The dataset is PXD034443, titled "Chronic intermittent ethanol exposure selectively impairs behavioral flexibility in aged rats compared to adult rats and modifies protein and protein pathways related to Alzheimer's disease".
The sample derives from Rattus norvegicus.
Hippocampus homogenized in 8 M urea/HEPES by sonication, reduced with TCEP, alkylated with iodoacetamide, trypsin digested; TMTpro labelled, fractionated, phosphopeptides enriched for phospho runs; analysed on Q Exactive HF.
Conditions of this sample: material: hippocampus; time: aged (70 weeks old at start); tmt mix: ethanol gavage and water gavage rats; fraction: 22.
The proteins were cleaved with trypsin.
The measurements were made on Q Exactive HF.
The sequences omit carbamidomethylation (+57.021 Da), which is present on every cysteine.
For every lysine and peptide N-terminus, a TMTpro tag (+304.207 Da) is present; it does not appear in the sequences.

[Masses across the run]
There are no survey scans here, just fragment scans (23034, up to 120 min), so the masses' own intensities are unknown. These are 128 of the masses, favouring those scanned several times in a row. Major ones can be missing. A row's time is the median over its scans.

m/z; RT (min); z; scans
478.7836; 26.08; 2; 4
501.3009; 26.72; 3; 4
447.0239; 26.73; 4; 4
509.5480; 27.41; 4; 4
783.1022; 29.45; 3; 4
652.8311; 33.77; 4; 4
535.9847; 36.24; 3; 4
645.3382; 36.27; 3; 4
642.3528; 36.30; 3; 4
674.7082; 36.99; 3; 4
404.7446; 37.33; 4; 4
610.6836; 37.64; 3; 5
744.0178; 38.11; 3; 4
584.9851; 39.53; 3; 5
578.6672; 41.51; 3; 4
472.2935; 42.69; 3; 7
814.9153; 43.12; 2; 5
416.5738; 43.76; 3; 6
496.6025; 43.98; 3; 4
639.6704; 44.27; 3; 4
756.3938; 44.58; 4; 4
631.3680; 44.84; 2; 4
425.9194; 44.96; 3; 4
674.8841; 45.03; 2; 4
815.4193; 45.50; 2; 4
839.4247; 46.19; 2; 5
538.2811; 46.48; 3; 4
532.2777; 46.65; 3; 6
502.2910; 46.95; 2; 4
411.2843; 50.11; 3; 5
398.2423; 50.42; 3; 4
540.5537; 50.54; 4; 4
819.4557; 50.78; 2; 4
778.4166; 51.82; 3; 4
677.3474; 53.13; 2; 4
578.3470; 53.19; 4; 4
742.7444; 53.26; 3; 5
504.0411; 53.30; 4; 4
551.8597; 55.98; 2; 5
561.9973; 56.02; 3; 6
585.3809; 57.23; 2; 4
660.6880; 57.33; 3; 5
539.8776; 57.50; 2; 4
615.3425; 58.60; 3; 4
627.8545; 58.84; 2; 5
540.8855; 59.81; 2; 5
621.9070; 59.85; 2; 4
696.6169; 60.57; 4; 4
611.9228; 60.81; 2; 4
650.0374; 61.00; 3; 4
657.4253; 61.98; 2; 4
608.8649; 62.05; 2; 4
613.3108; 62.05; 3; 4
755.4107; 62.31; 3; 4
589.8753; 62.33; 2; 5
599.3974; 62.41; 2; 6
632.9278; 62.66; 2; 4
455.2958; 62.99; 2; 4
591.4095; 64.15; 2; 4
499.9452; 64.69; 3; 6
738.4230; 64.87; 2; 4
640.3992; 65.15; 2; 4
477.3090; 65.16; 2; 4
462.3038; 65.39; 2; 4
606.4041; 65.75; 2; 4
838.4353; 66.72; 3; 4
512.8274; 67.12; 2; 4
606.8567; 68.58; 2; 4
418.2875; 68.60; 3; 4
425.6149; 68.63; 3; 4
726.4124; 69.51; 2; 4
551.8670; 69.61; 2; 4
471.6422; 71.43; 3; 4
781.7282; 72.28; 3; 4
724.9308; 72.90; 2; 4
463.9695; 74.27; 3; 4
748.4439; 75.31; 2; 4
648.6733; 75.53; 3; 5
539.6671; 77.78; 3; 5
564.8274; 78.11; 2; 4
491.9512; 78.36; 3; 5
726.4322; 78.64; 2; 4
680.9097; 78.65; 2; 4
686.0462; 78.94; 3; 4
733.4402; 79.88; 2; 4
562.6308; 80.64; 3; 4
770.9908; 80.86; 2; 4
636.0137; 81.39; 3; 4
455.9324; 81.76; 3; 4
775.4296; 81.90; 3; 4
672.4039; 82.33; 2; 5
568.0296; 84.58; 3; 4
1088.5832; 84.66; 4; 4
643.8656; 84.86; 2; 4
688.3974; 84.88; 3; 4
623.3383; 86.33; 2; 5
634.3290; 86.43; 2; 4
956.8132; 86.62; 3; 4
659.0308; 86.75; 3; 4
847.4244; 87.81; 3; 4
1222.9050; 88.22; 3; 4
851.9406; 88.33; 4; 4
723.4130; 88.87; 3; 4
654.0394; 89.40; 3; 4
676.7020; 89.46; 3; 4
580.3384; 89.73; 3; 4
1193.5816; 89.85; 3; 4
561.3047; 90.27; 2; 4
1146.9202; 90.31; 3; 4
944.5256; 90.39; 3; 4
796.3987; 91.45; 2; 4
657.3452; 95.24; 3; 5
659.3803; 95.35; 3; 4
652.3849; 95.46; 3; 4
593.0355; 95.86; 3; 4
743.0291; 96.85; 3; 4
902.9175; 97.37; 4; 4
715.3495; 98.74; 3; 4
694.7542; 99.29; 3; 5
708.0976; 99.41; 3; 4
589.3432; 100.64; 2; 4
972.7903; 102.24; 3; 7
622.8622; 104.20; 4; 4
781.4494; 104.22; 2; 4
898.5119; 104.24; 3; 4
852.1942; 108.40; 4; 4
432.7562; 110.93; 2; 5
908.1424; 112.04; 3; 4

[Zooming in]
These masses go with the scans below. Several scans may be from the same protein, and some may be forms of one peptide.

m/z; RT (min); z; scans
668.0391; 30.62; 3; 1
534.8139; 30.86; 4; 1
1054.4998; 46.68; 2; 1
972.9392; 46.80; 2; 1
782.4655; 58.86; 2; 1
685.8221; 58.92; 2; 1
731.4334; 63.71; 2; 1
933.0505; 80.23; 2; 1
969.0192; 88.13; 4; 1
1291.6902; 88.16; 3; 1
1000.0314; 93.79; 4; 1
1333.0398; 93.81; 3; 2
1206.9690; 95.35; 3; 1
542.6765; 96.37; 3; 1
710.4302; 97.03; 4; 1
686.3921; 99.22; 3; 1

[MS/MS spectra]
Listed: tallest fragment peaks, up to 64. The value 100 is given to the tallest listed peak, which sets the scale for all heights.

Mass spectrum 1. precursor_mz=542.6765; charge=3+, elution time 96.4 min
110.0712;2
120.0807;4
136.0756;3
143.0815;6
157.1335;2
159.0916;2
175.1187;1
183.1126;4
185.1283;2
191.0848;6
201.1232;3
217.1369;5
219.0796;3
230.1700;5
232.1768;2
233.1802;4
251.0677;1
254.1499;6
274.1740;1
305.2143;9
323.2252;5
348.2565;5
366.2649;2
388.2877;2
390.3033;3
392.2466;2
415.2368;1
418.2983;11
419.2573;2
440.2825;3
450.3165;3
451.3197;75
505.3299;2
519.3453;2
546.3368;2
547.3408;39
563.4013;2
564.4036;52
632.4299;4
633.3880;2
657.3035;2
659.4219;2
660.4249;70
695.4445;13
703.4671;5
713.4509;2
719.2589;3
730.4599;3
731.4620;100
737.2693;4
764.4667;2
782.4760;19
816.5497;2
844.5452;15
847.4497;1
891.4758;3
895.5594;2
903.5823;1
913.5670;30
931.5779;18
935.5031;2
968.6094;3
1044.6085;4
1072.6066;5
Candidates:
1. LELALSMIK 0.99
Source protein: RCG51764, isoform CRA_e (rCG_51764, A6K3C3)
Peak labels: 157.1335 = int(LA-CO), 183.1126 = int(LS-H2O), 185.1283 = int(LA), 191.0848 = int(SM-CO), 201.1232 = int(LS), 219.0796 = int(SM), 305.2143 = cleaved tag, 390.3033 = a1, 418.2983 = b1, 451.3197 = y1, 519.3453 = a2, 547.3408 = b2, 564.4036 = y2, 632.4299 = a3, 660.4249 = b3, 695.4445 = y3, 703.4671 = a4, 713.4509 = b4-H2O, 731.4620 = b4, 764.4667 = y4-H2O, 782.4760 = y4, 816.5497 = a5, 844.5452 = b5, 895.5594 = y5, 903.5823 = a6, 913.5670 = b6-H2O, 931.5779 = b6, 1044.6085 = b7-H2O

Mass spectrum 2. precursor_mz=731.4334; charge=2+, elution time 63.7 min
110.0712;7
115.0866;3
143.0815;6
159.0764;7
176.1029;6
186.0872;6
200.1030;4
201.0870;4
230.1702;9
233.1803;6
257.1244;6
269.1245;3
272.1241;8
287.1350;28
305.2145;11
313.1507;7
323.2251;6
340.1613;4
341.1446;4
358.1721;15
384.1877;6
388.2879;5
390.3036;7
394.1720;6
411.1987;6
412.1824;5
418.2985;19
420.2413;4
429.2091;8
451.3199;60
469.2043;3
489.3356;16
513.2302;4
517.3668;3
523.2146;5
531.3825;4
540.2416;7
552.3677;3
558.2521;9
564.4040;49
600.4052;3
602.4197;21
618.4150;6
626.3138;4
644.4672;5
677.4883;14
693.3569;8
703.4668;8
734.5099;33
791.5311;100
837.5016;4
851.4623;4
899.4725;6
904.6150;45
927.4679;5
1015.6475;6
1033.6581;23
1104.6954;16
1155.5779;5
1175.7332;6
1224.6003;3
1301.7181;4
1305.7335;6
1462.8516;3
Candidates: unassigned

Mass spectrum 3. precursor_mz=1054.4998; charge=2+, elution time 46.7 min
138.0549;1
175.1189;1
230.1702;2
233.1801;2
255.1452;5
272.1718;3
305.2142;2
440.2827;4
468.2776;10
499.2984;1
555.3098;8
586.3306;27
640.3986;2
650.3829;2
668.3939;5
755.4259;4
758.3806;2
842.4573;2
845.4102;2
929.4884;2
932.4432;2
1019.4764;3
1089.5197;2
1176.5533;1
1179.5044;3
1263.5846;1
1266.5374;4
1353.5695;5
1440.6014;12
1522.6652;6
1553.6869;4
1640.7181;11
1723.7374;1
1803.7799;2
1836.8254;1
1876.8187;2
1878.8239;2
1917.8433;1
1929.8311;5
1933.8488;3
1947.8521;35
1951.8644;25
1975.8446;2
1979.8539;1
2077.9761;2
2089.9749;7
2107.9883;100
Candidates:
1. YSISSSCSSSGDSGGLPR 0.99
Source protein: Adenylate cyclase type 9 (Adcy9, M0R5U4)
Peak labels: 175.1189 = y1, 255.1452 = y2-NH3, 272.1718 = y2, 305.2142 = cleaved tag, 440.2827 = a1, 468.2776 = b1, 499.2984 = y5, 555.3098 = b2, 586.3306 = y6, 640.3986 = a3, 650.3829 = b3-H2O, 668.3939 = b3, 755.4259 = b4, 758.3806 = y8, 842.4573 = b5, 845.4102 = y9, 929.4884 = b6, 932.4432 = y10, 1019.4764 = y11, 1089.5197 = b7, 1176.5533 = b8, 1179.5044 = y12, 1263.5846 = b9, 1266.5374 = y13, 1353.5695 = y14, 1440.6014 = y15, 1522.6652 = b12, 1553.6869 = y16, 1640.7181 = y17, 1723.7374 = b15, 1836.8254 = b16, 2107.9883 = parent

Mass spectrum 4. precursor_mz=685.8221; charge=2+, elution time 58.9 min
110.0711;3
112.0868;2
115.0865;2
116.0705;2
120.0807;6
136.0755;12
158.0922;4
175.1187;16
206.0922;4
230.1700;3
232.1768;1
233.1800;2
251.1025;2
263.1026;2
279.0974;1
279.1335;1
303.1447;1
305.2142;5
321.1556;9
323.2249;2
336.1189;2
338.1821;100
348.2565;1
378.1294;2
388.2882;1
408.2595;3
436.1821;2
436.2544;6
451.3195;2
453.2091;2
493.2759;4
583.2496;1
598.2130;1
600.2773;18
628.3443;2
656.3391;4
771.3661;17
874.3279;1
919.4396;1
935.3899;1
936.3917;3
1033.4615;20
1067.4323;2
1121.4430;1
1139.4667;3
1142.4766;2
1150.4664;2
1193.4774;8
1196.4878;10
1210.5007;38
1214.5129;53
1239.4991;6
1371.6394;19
Candidates:
1. MGYDFDYR 0.99
Source protein: Adenylate cyclase type 9 (Adcy9, M0R5U4)
Peak labels: 112.0868 = imm R-NH3, 120.0807 = imm F, 136.0755 = imm Y, 158.0922 = y1-NH3, 175.1187 = y1, 251.1025 = int(YD-CO), 263.1026 = int(DF), 279.0974 = int(YD), 305.2142 = cleaved tag, 321.1556 = y2-NH3, 336.1189 = int(GYD), 338.1821 = y2, 378.1294 = int(DFD), 408.2595 = a1, 436.1821 = y3-NH3, 436.2544 = b1, 453.2091 = y3, 493.2759 = b2, 583.2496 = y4-NH3, 600.2773 = y4, 628.3443 = a3, 656.3391 = b3, 771.3661 = b4, 935.3899 = y7, 1033.4615 = b6

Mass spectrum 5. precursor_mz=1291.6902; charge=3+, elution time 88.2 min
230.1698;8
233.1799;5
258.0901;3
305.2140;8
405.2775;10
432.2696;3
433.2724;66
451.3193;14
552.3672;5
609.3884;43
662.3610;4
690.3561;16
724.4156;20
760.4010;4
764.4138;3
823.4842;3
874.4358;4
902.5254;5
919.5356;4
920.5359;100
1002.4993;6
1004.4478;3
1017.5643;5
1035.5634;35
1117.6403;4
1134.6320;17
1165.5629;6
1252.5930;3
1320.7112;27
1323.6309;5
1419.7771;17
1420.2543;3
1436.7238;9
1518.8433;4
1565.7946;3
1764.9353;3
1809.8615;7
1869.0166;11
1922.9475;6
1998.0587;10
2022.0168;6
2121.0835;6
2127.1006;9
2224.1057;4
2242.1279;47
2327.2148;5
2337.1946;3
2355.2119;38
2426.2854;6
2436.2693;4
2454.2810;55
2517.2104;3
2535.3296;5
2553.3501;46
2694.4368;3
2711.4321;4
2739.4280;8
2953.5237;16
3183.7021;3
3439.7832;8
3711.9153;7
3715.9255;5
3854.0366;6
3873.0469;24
Candidates:
1. QPCPSQYSAIKEEDLVVWVDPVDGTK 0.99
Source protein: 3'(2'),5'-bisphosphate nucleotidase 1 (Bpnt1, Q9Z1N4)
Peak labels: 258.0901 = int(PC), 305.2140 = cleaved tag, 405.2775 = a1, 433.2724 = b1, 451.3193 = y1, 552.3672 = y2, 609.3884 = y3, 662.3610 = a3, 690.3561 = b3, 724.4156 = y4, 823.4842 = y5, 874.4358 = b5, 902.5254 = y6-H2O, 920.5359 = y6, 1002.4993 = b6, 1035.5634 = y7, 1134.6320 = y8, 1165.5629 = b7, 1252.5930 = b8, 1320.7112 = y9, 1323.6309 = b9, 1419.7771 = y10, 1436.7238 = b10, 1518.8433 = y11, 1869.0166 = b11, 1998.0587 = b12, 2127.1006 = b13, 2224.1057 = b14-H2O, 2242.1279 = b14, 2327.2148 = a15, 2337.1946 = b15-H2O, 2355.2119 = b15, 2426.2854 = a16, 2436.2693 = b16-H2O, 2454.2810 = b16, 2535.3296 = b17-H2O, 2553.3501 = b17, 2711.4321 = a18, 2739.4280 = b18, 2953.5237 = b20, 3183.7021 = y23, 3873.0469 = parent

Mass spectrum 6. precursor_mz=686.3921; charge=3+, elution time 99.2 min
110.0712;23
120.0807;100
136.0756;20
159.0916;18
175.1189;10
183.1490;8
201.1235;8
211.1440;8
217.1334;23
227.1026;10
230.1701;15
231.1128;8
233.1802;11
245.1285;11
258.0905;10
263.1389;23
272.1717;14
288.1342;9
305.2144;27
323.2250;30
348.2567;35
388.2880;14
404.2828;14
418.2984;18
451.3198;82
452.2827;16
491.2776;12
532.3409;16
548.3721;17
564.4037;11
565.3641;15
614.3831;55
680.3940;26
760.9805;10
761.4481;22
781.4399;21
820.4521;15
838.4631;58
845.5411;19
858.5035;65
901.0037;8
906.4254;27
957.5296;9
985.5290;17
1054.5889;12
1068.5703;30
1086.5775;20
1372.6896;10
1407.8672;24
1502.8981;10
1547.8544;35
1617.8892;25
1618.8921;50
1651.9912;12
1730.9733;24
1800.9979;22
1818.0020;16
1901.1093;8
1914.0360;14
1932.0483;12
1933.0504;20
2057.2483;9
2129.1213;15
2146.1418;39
Candidates:
1. FIDTGFTLPFYK 0.99
Source protein: E3 ubiquitin-protein ligase (Wwp2, A0ABK0LVG9)
Peak labels: 120.0807 = imm F, 136.0756 = imm Y, 183.1490 = int(LP-CO), 211.1440 = int(LP), 217.1334 = int(PF-CO), 245.1285 = int(PF), 305.2144 = cleaved tag, 451.3198 = y1, 452.2827 = b1, 565.3641 = b2, 614.3831 = y2, 680.3940 = b3, 761.4481 = y3, 781.4399 = b4, 820.4521 = b5-H2O, 838.4631 = b5, 858.5035 = y4, 957.5296 = a6, 985.5290 = b6, 1068.5703 = b7-H2O, 1086.5775 = b7

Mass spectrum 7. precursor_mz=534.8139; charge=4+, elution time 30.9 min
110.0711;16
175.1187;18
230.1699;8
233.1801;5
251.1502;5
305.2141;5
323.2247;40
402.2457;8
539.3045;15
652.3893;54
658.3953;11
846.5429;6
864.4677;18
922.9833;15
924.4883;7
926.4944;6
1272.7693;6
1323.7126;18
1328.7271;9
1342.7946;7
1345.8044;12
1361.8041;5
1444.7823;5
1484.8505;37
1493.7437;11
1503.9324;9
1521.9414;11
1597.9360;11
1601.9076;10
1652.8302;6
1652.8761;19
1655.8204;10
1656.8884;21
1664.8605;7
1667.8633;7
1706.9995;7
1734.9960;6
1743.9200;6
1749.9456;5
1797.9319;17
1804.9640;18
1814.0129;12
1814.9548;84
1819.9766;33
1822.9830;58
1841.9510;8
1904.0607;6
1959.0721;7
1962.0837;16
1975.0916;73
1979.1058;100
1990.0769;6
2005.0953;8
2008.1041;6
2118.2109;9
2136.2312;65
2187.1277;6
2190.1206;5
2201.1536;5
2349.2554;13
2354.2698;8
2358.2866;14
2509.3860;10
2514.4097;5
Candidates: unassigned

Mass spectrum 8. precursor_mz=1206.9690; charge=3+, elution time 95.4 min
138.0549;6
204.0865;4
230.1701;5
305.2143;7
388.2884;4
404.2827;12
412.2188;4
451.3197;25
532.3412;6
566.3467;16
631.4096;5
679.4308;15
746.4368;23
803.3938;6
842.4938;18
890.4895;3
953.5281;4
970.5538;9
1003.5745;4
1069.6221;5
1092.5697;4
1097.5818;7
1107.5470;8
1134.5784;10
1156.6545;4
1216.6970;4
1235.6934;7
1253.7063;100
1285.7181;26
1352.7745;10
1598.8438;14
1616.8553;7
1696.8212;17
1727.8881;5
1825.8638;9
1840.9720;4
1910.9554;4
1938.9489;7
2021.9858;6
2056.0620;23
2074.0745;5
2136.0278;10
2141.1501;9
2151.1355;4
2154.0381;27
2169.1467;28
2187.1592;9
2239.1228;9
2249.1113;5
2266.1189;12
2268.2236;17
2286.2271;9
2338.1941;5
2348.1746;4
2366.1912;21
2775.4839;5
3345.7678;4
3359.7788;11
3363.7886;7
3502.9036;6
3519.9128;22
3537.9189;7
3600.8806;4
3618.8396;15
Candidates:
1. VQVDGSIGRS[Phospho]PTDEITNLVPSVQYLDK 0.98
Source protein: Adenylate cyclase type 9 (Adcy9, M0R5U4)
Peak labels: 305.2143 = cleaved tag, 404.2827 = b1, 412.2188 = int(PSVQ), 451.3197 = y1, 532.3412 = b2, 566.3467 = y2, 631.4096 = b3, 679.4308 = y3, 746.4368 = b4, 842.4938 = y4, 890.4895 = b6, 953.5281 = y5-NH3, 970.5538 = y5, 1003.5745 = b7, 1069.6221 = y6, 1156.6545 = y7, 1216.6970 = b9, 1235.6934 = y8-H2O, 1253.7063 = y8, 1285.7181 = b10-H3PO4, 1352.7745 = y9, 1598.8438 = b13-H3PO4, 1696.8212 = b13, 1727.8881 = b14-H3PO4, 1825.8638 = b14, 1840.9720 = b15-H3PO4, 1910.9554 = a15, 1938.9489 = b15, 2021.9858 = b16-H2O, 2056.0620 = b17-H3PO4, 2136.0278 = b17-H2O, 2154.0381 = b17, 2169.1467 = b18-H3PO4, 2249.1113 = b18-H2O, 2268.2236 = b19-H3PO4, 2338.1941 = a19, 2348.1746 = b19-H2O, 2366.1912 = b19, 2775.4839 = y23-H3PO4

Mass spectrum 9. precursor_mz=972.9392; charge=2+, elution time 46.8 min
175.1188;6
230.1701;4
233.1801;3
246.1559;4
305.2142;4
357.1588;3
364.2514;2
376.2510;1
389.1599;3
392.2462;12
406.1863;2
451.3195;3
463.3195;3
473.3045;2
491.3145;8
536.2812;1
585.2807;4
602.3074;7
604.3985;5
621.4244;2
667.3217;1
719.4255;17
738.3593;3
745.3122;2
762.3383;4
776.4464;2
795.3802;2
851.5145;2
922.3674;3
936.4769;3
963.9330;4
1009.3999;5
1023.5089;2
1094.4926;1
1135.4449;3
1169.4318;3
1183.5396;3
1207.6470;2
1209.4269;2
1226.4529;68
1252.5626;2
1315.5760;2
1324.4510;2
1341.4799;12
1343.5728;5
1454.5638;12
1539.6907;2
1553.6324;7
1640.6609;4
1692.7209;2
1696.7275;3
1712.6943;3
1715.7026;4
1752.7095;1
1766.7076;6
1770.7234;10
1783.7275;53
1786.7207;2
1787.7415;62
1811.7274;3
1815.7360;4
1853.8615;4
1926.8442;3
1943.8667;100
Candidates:
1. SVLDGCSCCPVCAR 0.99
Source protein: CCN family member 3 (Ccn3, Q9QZQ5)
Peak labels: 175.1188 = y1, 246.1559 = y2, 305.2142 = cleaved tag, 357.1588 = int(CPV), 364.2514 = a1, 389.1599 = y3-NH3, 392.2462 = b1, 406.1863 = y3, 463.3195 = a2, 473.3045 = b2-H2O, 491.3145 = b2, 585.2807 = y5-NH3, 602.3074 = y5, 604.3985 = b3, 719.4255 = b4, 745.3122 = y6-NH3, 762.3383 = y6, 776.4464 = b5, 922.3674 = y7, 936.4769 = b6, 963.9330 = parent-H2O^2, 1009.3999 = y8, 1023.5089 = b7, 1169.4318 = y9, 1183.5396 = b8, 1209.4269 = y10-NH3, 1226.4529 = y10, 1315.5760 = a9, 1324.4510 = y11-NH3, 1341.4799 = y11, 1343.5728 = b9, 1454.5638 = y12, 1539.6907 = b11, 1553.6324 = y13

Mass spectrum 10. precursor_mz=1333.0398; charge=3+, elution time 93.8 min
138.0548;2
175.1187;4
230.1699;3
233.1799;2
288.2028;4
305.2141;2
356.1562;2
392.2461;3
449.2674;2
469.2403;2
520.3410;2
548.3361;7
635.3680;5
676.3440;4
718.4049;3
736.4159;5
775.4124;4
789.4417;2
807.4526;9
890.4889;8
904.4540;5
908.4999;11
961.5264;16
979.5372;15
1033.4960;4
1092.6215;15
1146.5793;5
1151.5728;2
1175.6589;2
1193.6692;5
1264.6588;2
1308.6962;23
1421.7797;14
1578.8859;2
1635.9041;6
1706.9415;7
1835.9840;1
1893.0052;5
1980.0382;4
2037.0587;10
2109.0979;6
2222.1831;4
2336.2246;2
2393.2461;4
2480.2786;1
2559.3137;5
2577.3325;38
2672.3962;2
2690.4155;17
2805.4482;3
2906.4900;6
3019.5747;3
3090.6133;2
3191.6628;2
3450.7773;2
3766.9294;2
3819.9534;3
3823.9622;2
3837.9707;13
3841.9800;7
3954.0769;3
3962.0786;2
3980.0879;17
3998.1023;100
Candidates:
1. SGVSTATAITDIPSGNLAGSGEAGKLEEVMQELR 0.99
Source protein: Coronin (Coro1b, G3V940)
Peak labels: 175.1187 = y1, 288.2028 = y2, 305.2141 = cleaved tag, 356.1562 = int(PSGN), 392.2461 = b1, 449.2674 = b2, 469.2403 = int(PSGNL), 520.3410 = a3, 548.3361 = b3, 635.3680 = b4, 676.3440 = y5, 718.4049 = b5-H2O, 736.4159 = b5, 775.4124 = y6, 789.4417 = b6-H2O, 807.4526 = b6, 890.4889 = b7-H2O, 904.4540 = y7, 908.4999 = b7, 961.5264 = b8-H2O, 979.5372 = b8, 1033.4960 = y8, 1092.6215 = b9, 1146.5793 = y9, 1175.6589 = b10-H2O, 1193.6692 = b10, 1308.6962 = b11, 1421.7797 = b12, 1578.8859 = y10, 1635.9041 = y11, 1706.9415 = y12, 1835.9840 = y13, 1893.0052 = y14, 1980.0382 = y15, 2037.0587 = y16, 2559.3137 = y22-NH3, 2672.3962 = y23-NH3

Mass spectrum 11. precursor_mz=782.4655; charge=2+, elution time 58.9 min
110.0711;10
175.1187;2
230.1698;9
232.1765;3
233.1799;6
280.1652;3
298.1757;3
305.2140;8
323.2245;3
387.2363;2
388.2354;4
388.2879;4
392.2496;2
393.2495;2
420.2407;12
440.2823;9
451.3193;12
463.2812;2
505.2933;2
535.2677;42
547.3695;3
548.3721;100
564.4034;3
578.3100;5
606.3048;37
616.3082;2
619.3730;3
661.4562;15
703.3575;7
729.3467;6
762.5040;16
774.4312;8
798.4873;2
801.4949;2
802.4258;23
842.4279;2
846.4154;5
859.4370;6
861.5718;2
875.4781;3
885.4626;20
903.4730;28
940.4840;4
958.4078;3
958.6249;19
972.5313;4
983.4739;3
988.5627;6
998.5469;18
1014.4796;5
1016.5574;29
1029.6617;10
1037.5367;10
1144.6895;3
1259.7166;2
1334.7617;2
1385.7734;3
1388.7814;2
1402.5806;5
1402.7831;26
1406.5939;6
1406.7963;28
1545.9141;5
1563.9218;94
Candidates:
1. DDAPVTLPK 0.99
Source protein: Amyloid beta precursor like protein 1 (Aplp1, A6J9X4)
Peak labels: 280.1652 = int(PVT-H2O), 298.1757 = int(PVT), 305.2140 = cleaved tag, 392.2496 = a1, 420.2407 = b1, 451.3193 = y1, 535.2677 = b2, 548.3721 = y2, 578.3100 = a3, 606.3048 = b3, 661.4562 = y3, 703.3575 = b4, 762.5040 = y4, 774.4312 = a5, 802.4258 = b5, 861.5718 = y5, 875.4781 = a6, 885.4626 = b6-H2O, 903.4730 = b6, 958.6249 = y6, 988.5627 = a7, 998.5469 = b7-H2O, 1016.5574 = b7, 1029.6617 = y7, 1144.6895 = y8, 1563.9218 = parent

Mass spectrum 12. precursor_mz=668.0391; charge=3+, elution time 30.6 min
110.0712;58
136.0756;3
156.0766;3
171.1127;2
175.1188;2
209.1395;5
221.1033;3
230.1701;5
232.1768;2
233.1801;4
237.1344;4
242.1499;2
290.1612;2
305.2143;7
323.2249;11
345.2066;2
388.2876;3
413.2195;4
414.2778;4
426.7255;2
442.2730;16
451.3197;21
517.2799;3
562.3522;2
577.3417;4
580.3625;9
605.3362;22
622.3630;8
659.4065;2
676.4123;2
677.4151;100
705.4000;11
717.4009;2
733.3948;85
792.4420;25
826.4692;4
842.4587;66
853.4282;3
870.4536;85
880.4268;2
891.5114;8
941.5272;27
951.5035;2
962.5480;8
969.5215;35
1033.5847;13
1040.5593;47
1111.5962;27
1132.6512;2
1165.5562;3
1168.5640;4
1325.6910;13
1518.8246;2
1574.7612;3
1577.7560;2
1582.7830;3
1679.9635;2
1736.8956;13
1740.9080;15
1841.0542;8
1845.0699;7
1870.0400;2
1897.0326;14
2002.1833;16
Candidates:
1. HYQHVAAVDPEK 0.99
Source protein: Amyloid beta precursor like protein 1 (Aplp1, A6J9X4)
Peak labels: 110.0712 = imm H, 136.0756 = imm Y, 171.1127 = int(VA), 209.1395 = int(HV-CO), 237.1344 = int(HV), 242.1499 = int(VAA), 305.2143 = cleaved tag, 414.2778 = a1, 426.7255 = b4-H2O^2, 442.2730 = b1, 451.3197 = y1, 562.3522 = y2-H2O, 577.3417 = a2, 580.3625 = y2, 605.3362 = b2, 659.4065 = y3-H2O, 677.4151 = y3, 705.4000 = a3, 733.3948 = b3, 792.4420 = y4, 842.4587 = a4, 853.4282 = b4-NH3, 870.4536 = b4, 891.5114 = y5, 941.5272 = a5, 951.5035 = b5-H2O, 962.5480 = y6, 969.5215 = b5, 1033.5847 = y7, 1040.5593 = b6, 1111.5962 = b7, 1132.6512 = y8, 1325.6910 = b9

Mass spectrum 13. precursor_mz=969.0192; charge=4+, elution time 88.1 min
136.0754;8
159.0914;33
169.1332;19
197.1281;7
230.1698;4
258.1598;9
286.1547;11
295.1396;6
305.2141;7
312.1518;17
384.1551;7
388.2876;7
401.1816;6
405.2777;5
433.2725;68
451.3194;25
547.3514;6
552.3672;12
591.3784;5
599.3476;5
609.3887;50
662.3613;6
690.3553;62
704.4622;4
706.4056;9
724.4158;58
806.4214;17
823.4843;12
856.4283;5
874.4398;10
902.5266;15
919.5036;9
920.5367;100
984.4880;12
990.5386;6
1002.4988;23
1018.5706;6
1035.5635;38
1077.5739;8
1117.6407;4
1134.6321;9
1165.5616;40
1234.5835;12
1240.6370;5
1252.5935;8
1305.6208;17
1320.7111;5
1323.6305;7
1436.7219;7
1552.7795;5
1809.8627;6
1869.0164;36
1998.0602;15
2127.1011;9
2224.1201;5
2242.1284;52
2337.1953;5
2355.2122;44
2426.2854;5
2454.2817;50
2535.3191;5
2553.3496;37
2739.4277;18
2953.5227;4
The same neutral mass as scan 5, in a different charge state and at about the same time. Recurring here: that scan's y2, y3, y4, y5, y6, y7, y8 and y9.
Candidates:
1. QPCPSQYSAIKEEDLVVWVDPVDGTK 0.99
Source protein: 3'(2'),5'-bisphosphate nucleotidase 1 (Bpnt1, Q9Z1N4)
Peak labels: 136.0754 = imm Y, 159.0914 = imm W, 169.1332 = int(PV-CO), 197.1281 = int(PV), 258.1598 = int(VW-CO), 286.1547 = int(VW), 305.2141 = cleaved tag, 401.1816 = int(WVD), 405.2777 = a1, 433.2725 = b1, 451.3194 = y1, 552.3672 = y2, 591.3784 = y3-H2O, 609.3887 = y3, 662.3613 = a3, 690.3553 = b3, 704.4622 = int(SAIK), 706.4056 = y4-H2O, 724.4158 = y4, 806.4214 = int(KEED), 823.4843 = y5, 856.4283 = b5-H2O, 874.4398 = b5, 902.5266 = y6-H2O, 920.5367 = y6, 984.4880 = b6-H2O, 1002.4988 = b6, 1035.5635 = y7, 1134.6321 = y8, 1165.5616 = b7, 1234.5835 = b8-H2O, 1252.5935 = b8, 1305.6208 = b9-H2O, 1320.7111 = y9, 1323.6305 = b9, 1436.7219 = b10, 1869.0164 = b11, 1998.0602 = b12, 2127.1011 = b13, 2224.1201 = b14-H2O, 2242.1284 = b14, 2337.1953 = b15-H2O, 2355.2122 = b15, 2426.2854 = a16, 2454.2817 = b16, 2535.3191 = b17-H2O, 2553.3496 = b17, 2739.4277 = b18, 2953.5227 = b20

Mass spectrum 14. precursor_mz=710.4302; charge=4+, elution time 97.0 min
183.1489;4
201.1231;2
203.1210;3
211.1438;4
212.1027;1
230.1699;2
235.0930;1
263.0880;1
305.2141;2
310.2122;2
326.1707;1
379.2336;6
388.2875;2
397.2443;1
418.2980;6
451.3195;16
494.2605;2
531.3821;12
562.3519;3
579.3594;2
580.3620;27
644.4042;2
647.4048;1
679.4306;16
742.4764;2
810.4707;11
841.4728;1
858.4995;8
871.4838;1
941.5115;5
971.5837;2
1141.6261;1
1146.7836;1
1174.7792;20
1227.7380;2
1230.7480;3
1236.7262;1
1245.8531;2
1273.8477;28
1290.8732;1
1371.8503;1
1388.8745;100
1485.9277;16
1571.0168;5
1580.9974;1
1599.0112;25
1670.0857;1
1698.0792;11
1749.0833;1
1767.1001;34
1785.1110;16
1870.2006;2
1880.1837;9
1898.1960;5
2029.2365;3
Candidates:
1. ILPNKVDPLVSLMMVEK 0.99
Source protein: 26S proteasome regulatory subunit 8 (Psmc5, P62198)
Peak labels: 183.1489 = int(LP-CO), 201.1231 = int(SL), 211.1438 = int(LP), 212.1027 = int(PN), 235.0930 = int(MM-CO), 263.0880 = int(MM), 305.2141 = cleaved tag, 310.2122 = int(PLV), 326.1707 = int(DPL), 397.2443 = int(PLVS), 418.2980 = b1, 451.3195 = y1, 531.3821 = b2, 562.3519 = y2-H2O, 580.3620 = y2, 644.4042 = int(PNK), 647.4048 = int(KVD), 679.4306 = y3, 742.4764 = b4, 810.4707 = y4, 858.4995 = int(PNKVD), 941.5115 = y5, 1141.6261 = y7, 1146.7836 = a5, 1174.7792 = b5, 1245.8531 = a6, 1273.8477 = b6, 1371.8503 = b7-NH3, 1388.8745 = b7, 1485.9277 = b8, 1571.0168 = a9, 1580.9974 = b9-H2O, 1599.0112 = b9, 1670.0857 = a10, 1698.0792 = b10, 1767.1001 = b11-H2O, 1785.1110 = b11, 1870.2006 = a12, 1880.1837 = b12-H2O, 1898.1960 = b12, 2029.2365 = b13

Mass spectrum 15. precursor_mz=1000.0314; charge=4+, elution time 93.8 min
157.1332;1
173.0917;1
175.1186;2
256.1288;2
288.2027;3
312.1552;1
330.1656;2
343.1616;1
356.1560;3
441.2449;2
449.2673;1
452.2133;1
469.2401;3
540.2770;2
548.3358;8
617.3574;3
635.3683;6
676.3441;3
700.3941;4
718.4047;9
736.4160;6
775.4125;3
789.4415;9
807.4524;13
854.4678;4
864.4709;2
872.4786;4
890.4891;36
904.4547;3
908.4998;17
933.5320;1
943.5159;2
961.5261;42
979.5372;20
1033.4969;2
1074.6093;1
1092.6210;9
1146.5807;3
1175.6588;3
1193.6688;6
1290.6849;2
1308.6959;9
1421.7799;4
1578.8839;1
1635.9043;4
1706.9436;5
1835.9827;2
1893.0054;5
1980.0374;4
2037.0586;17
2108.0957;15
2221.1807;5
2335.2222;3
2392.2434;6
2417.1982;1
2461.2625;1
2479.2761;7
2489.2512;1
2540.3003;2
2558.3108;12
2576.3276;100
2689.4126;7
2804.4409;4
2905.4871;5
Same neutral mass as scan 10, in a different charge state and at about the same time. Shared peaks include scan 10's y9, y10, y11, y12, y13, y14, y15 and y16.
Candidates:
1. SGVSTATAITDIPSGNLAGSGEAGKLEEVMQELR 0.99
Source protein: Coronin (Coro1b, G3V940)
Peak labels: 173.0917 = int(TA), 175.1186 = y1, 288.2027 = y2, 330.1656 = y5-NH3^2, 356.1560 = int(PSGN), 449.2673 = b2, 469.2401 = int(PSGNL), 540.2770 = int(PSGNLA), 548.3358 = b3, 617.3574 = b4-H2O, 635.3683 = b4, 676.3441 = y5, 718.4047 = b5-H2O, 736.4160 = b5, 775.4125 = y6, 789.4415 = b6-H2O, 807.4524 = b6, 890.4891 = b7-H2O, 904.4547 = y7, 908.4998 = b7, 961.5261 = b8-H2O, 979.5372 = b8, 1033.4969 = y8, 1074.6093 = b9-H2O, 1092.6210 = b9, 1146.5807 = y9, 1175.6588 = b10-H2O, 1193.6688 = b10, 1290.6849 = b11-H2O, 1308.6959 = b11, 1421.7799 = b12, 1578.8839 = y10, 1635.9043 = y11, 1706.9436 = y12, 1835.9827 = y13, 1893.0054 = y14, 1980.0374 = y15, 2037.0586 = y16, 2108.0957 = y17, 2221.1807 = y18, 2335.2222 = y19, 2392.2434 = y20, 2461.2625 = y21-H2O, 2479.2761 = y21, 2558.3108 = y22-H2O, 2576.3276 = y22, 2689.4126 = y23, 2804.4409 = y24, 2905.4871 = y25

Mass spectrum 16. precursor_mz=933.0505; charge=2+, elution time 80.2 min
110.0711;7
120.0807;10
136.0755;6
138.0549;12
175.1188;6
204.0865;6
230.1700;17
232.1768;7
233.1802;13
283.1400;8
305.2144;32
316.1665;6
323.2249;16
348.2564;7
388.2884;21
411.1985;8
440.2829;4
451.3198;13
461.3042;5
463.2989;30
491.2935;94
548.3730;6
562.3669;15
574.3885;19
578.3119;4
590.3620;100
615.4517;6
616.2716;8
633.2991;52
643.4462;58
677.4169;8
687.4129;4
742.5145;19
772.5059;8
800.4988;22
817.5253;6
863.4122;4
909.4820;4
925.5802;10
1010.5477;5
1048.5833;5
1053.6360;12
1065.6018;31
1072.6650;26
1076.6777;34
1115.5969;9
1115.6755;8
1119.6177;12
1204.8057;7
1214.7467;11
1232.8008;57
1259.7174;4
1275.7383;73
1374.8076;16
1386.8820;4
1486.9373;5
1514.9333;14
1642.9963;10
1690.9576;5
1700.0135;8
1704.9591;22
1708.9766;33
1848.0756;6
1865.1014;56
Candidates:
1. WVPIKPGQQGF 0.99
Source protein: Ena/VASP-like protein (Evl, O08719)
Peak labels: 120.0807 = imm F, 283.1400 = int(PGQ), 305.2144 = cleaved tag, 411.1985 = int(PGQQ), 463.2989 = a1, 491.2935 = b1, 562.3669 = a2, 590.3620 = b2, 616.2716 = y6-NH3, 633.2991 = y6, 643.4462 = int(PIK), 687.4129 = b3, 742.5145 = int(VPIK), 772.5059 = a4, 800.4988 = b4, 925.5802 = int(PIKPGQ), 1048.5833 = y7-NH3, 1065.6018 = y7, 1204.8057 = a5, 1232.8008 = b5, 1275.7383 = y9, 1374.8076 = y10, 1386.8820 = b7, 1486.9373 = a8, 1514.9333 = b8, 1642.9963 = b9, 1700.0135 = b10, 1865.1014 = parent

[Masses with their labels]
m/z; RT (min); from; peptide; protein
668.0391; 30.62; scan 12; HYQHVAAVDPEK; Aplp1
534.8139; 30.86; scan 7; not assigned; -
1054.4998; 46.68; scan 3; YSISSSCSSSGDSGGLPR; Adcy9
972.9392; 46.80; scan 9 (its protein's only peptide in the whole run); SVLDGCSCCPVCAR; Ccn3 (rests on one peptide)
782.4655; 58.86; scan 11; DDAPVTLPK; Aplp1
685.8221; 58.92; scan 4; MGYDFDYR; Adcy9
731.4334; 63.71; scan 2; not assigned; -
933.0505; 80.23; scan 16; WVPIKPGQQGF; Evl
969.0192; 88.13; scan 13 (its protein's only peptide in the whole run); QPCPSQYSAIKEEDLVVWVDPVDGTK; Bpnt1 (rests on one peptide)
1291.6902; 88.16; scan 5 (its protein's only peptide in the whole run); QPCPSQYSAIKEEDLVVWVDPVDGTK; Bpnt1 (rests on one peptide)
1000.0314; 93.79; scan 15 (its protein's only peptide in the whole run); SGVSTATAITDIPSGNLAGSGEAGKLEEVMQELR; Coro1b (rests on one peptide)
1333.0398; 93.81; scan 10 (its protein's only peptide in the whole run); SGVSTATAITDIPSGNLAGSGEAGKLEEVMQELR; Coro1b (rests on one peptide)
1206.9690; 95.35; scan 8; VQVDGSIGRS[Phospho]PTDEITNLVPSVQYLDK; Adcy9
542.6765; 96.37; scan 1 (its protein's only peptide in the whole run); LELALSMIK; RCG51764, isoform CRA_e (A6K3C3) (rests on one peptide)
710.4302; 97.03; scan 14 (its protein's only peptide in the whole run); ILPNKVDPLVSLMMVEK; Psmc5 (rests on one peptide)
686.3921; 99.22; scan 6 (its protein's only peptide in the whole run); FIDTGFTLPFYK; Wwp2 (rests on one peptide)

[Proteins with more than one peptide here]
- Scans 3, 4 and 8: 3 peptides of Adenylate cyclase type 9 (Adcy9, M0R5U4). These scans cover residues 48-65, 1239-1246 and 1284-1310 of its 1373 residues.
- Scans 11 and 12: 2 peptides of Amyloid beta precursor like protein 1 (Aplp1, A6J9X4). These scans cover residues 434-445 and 521-529 of its 654 residues.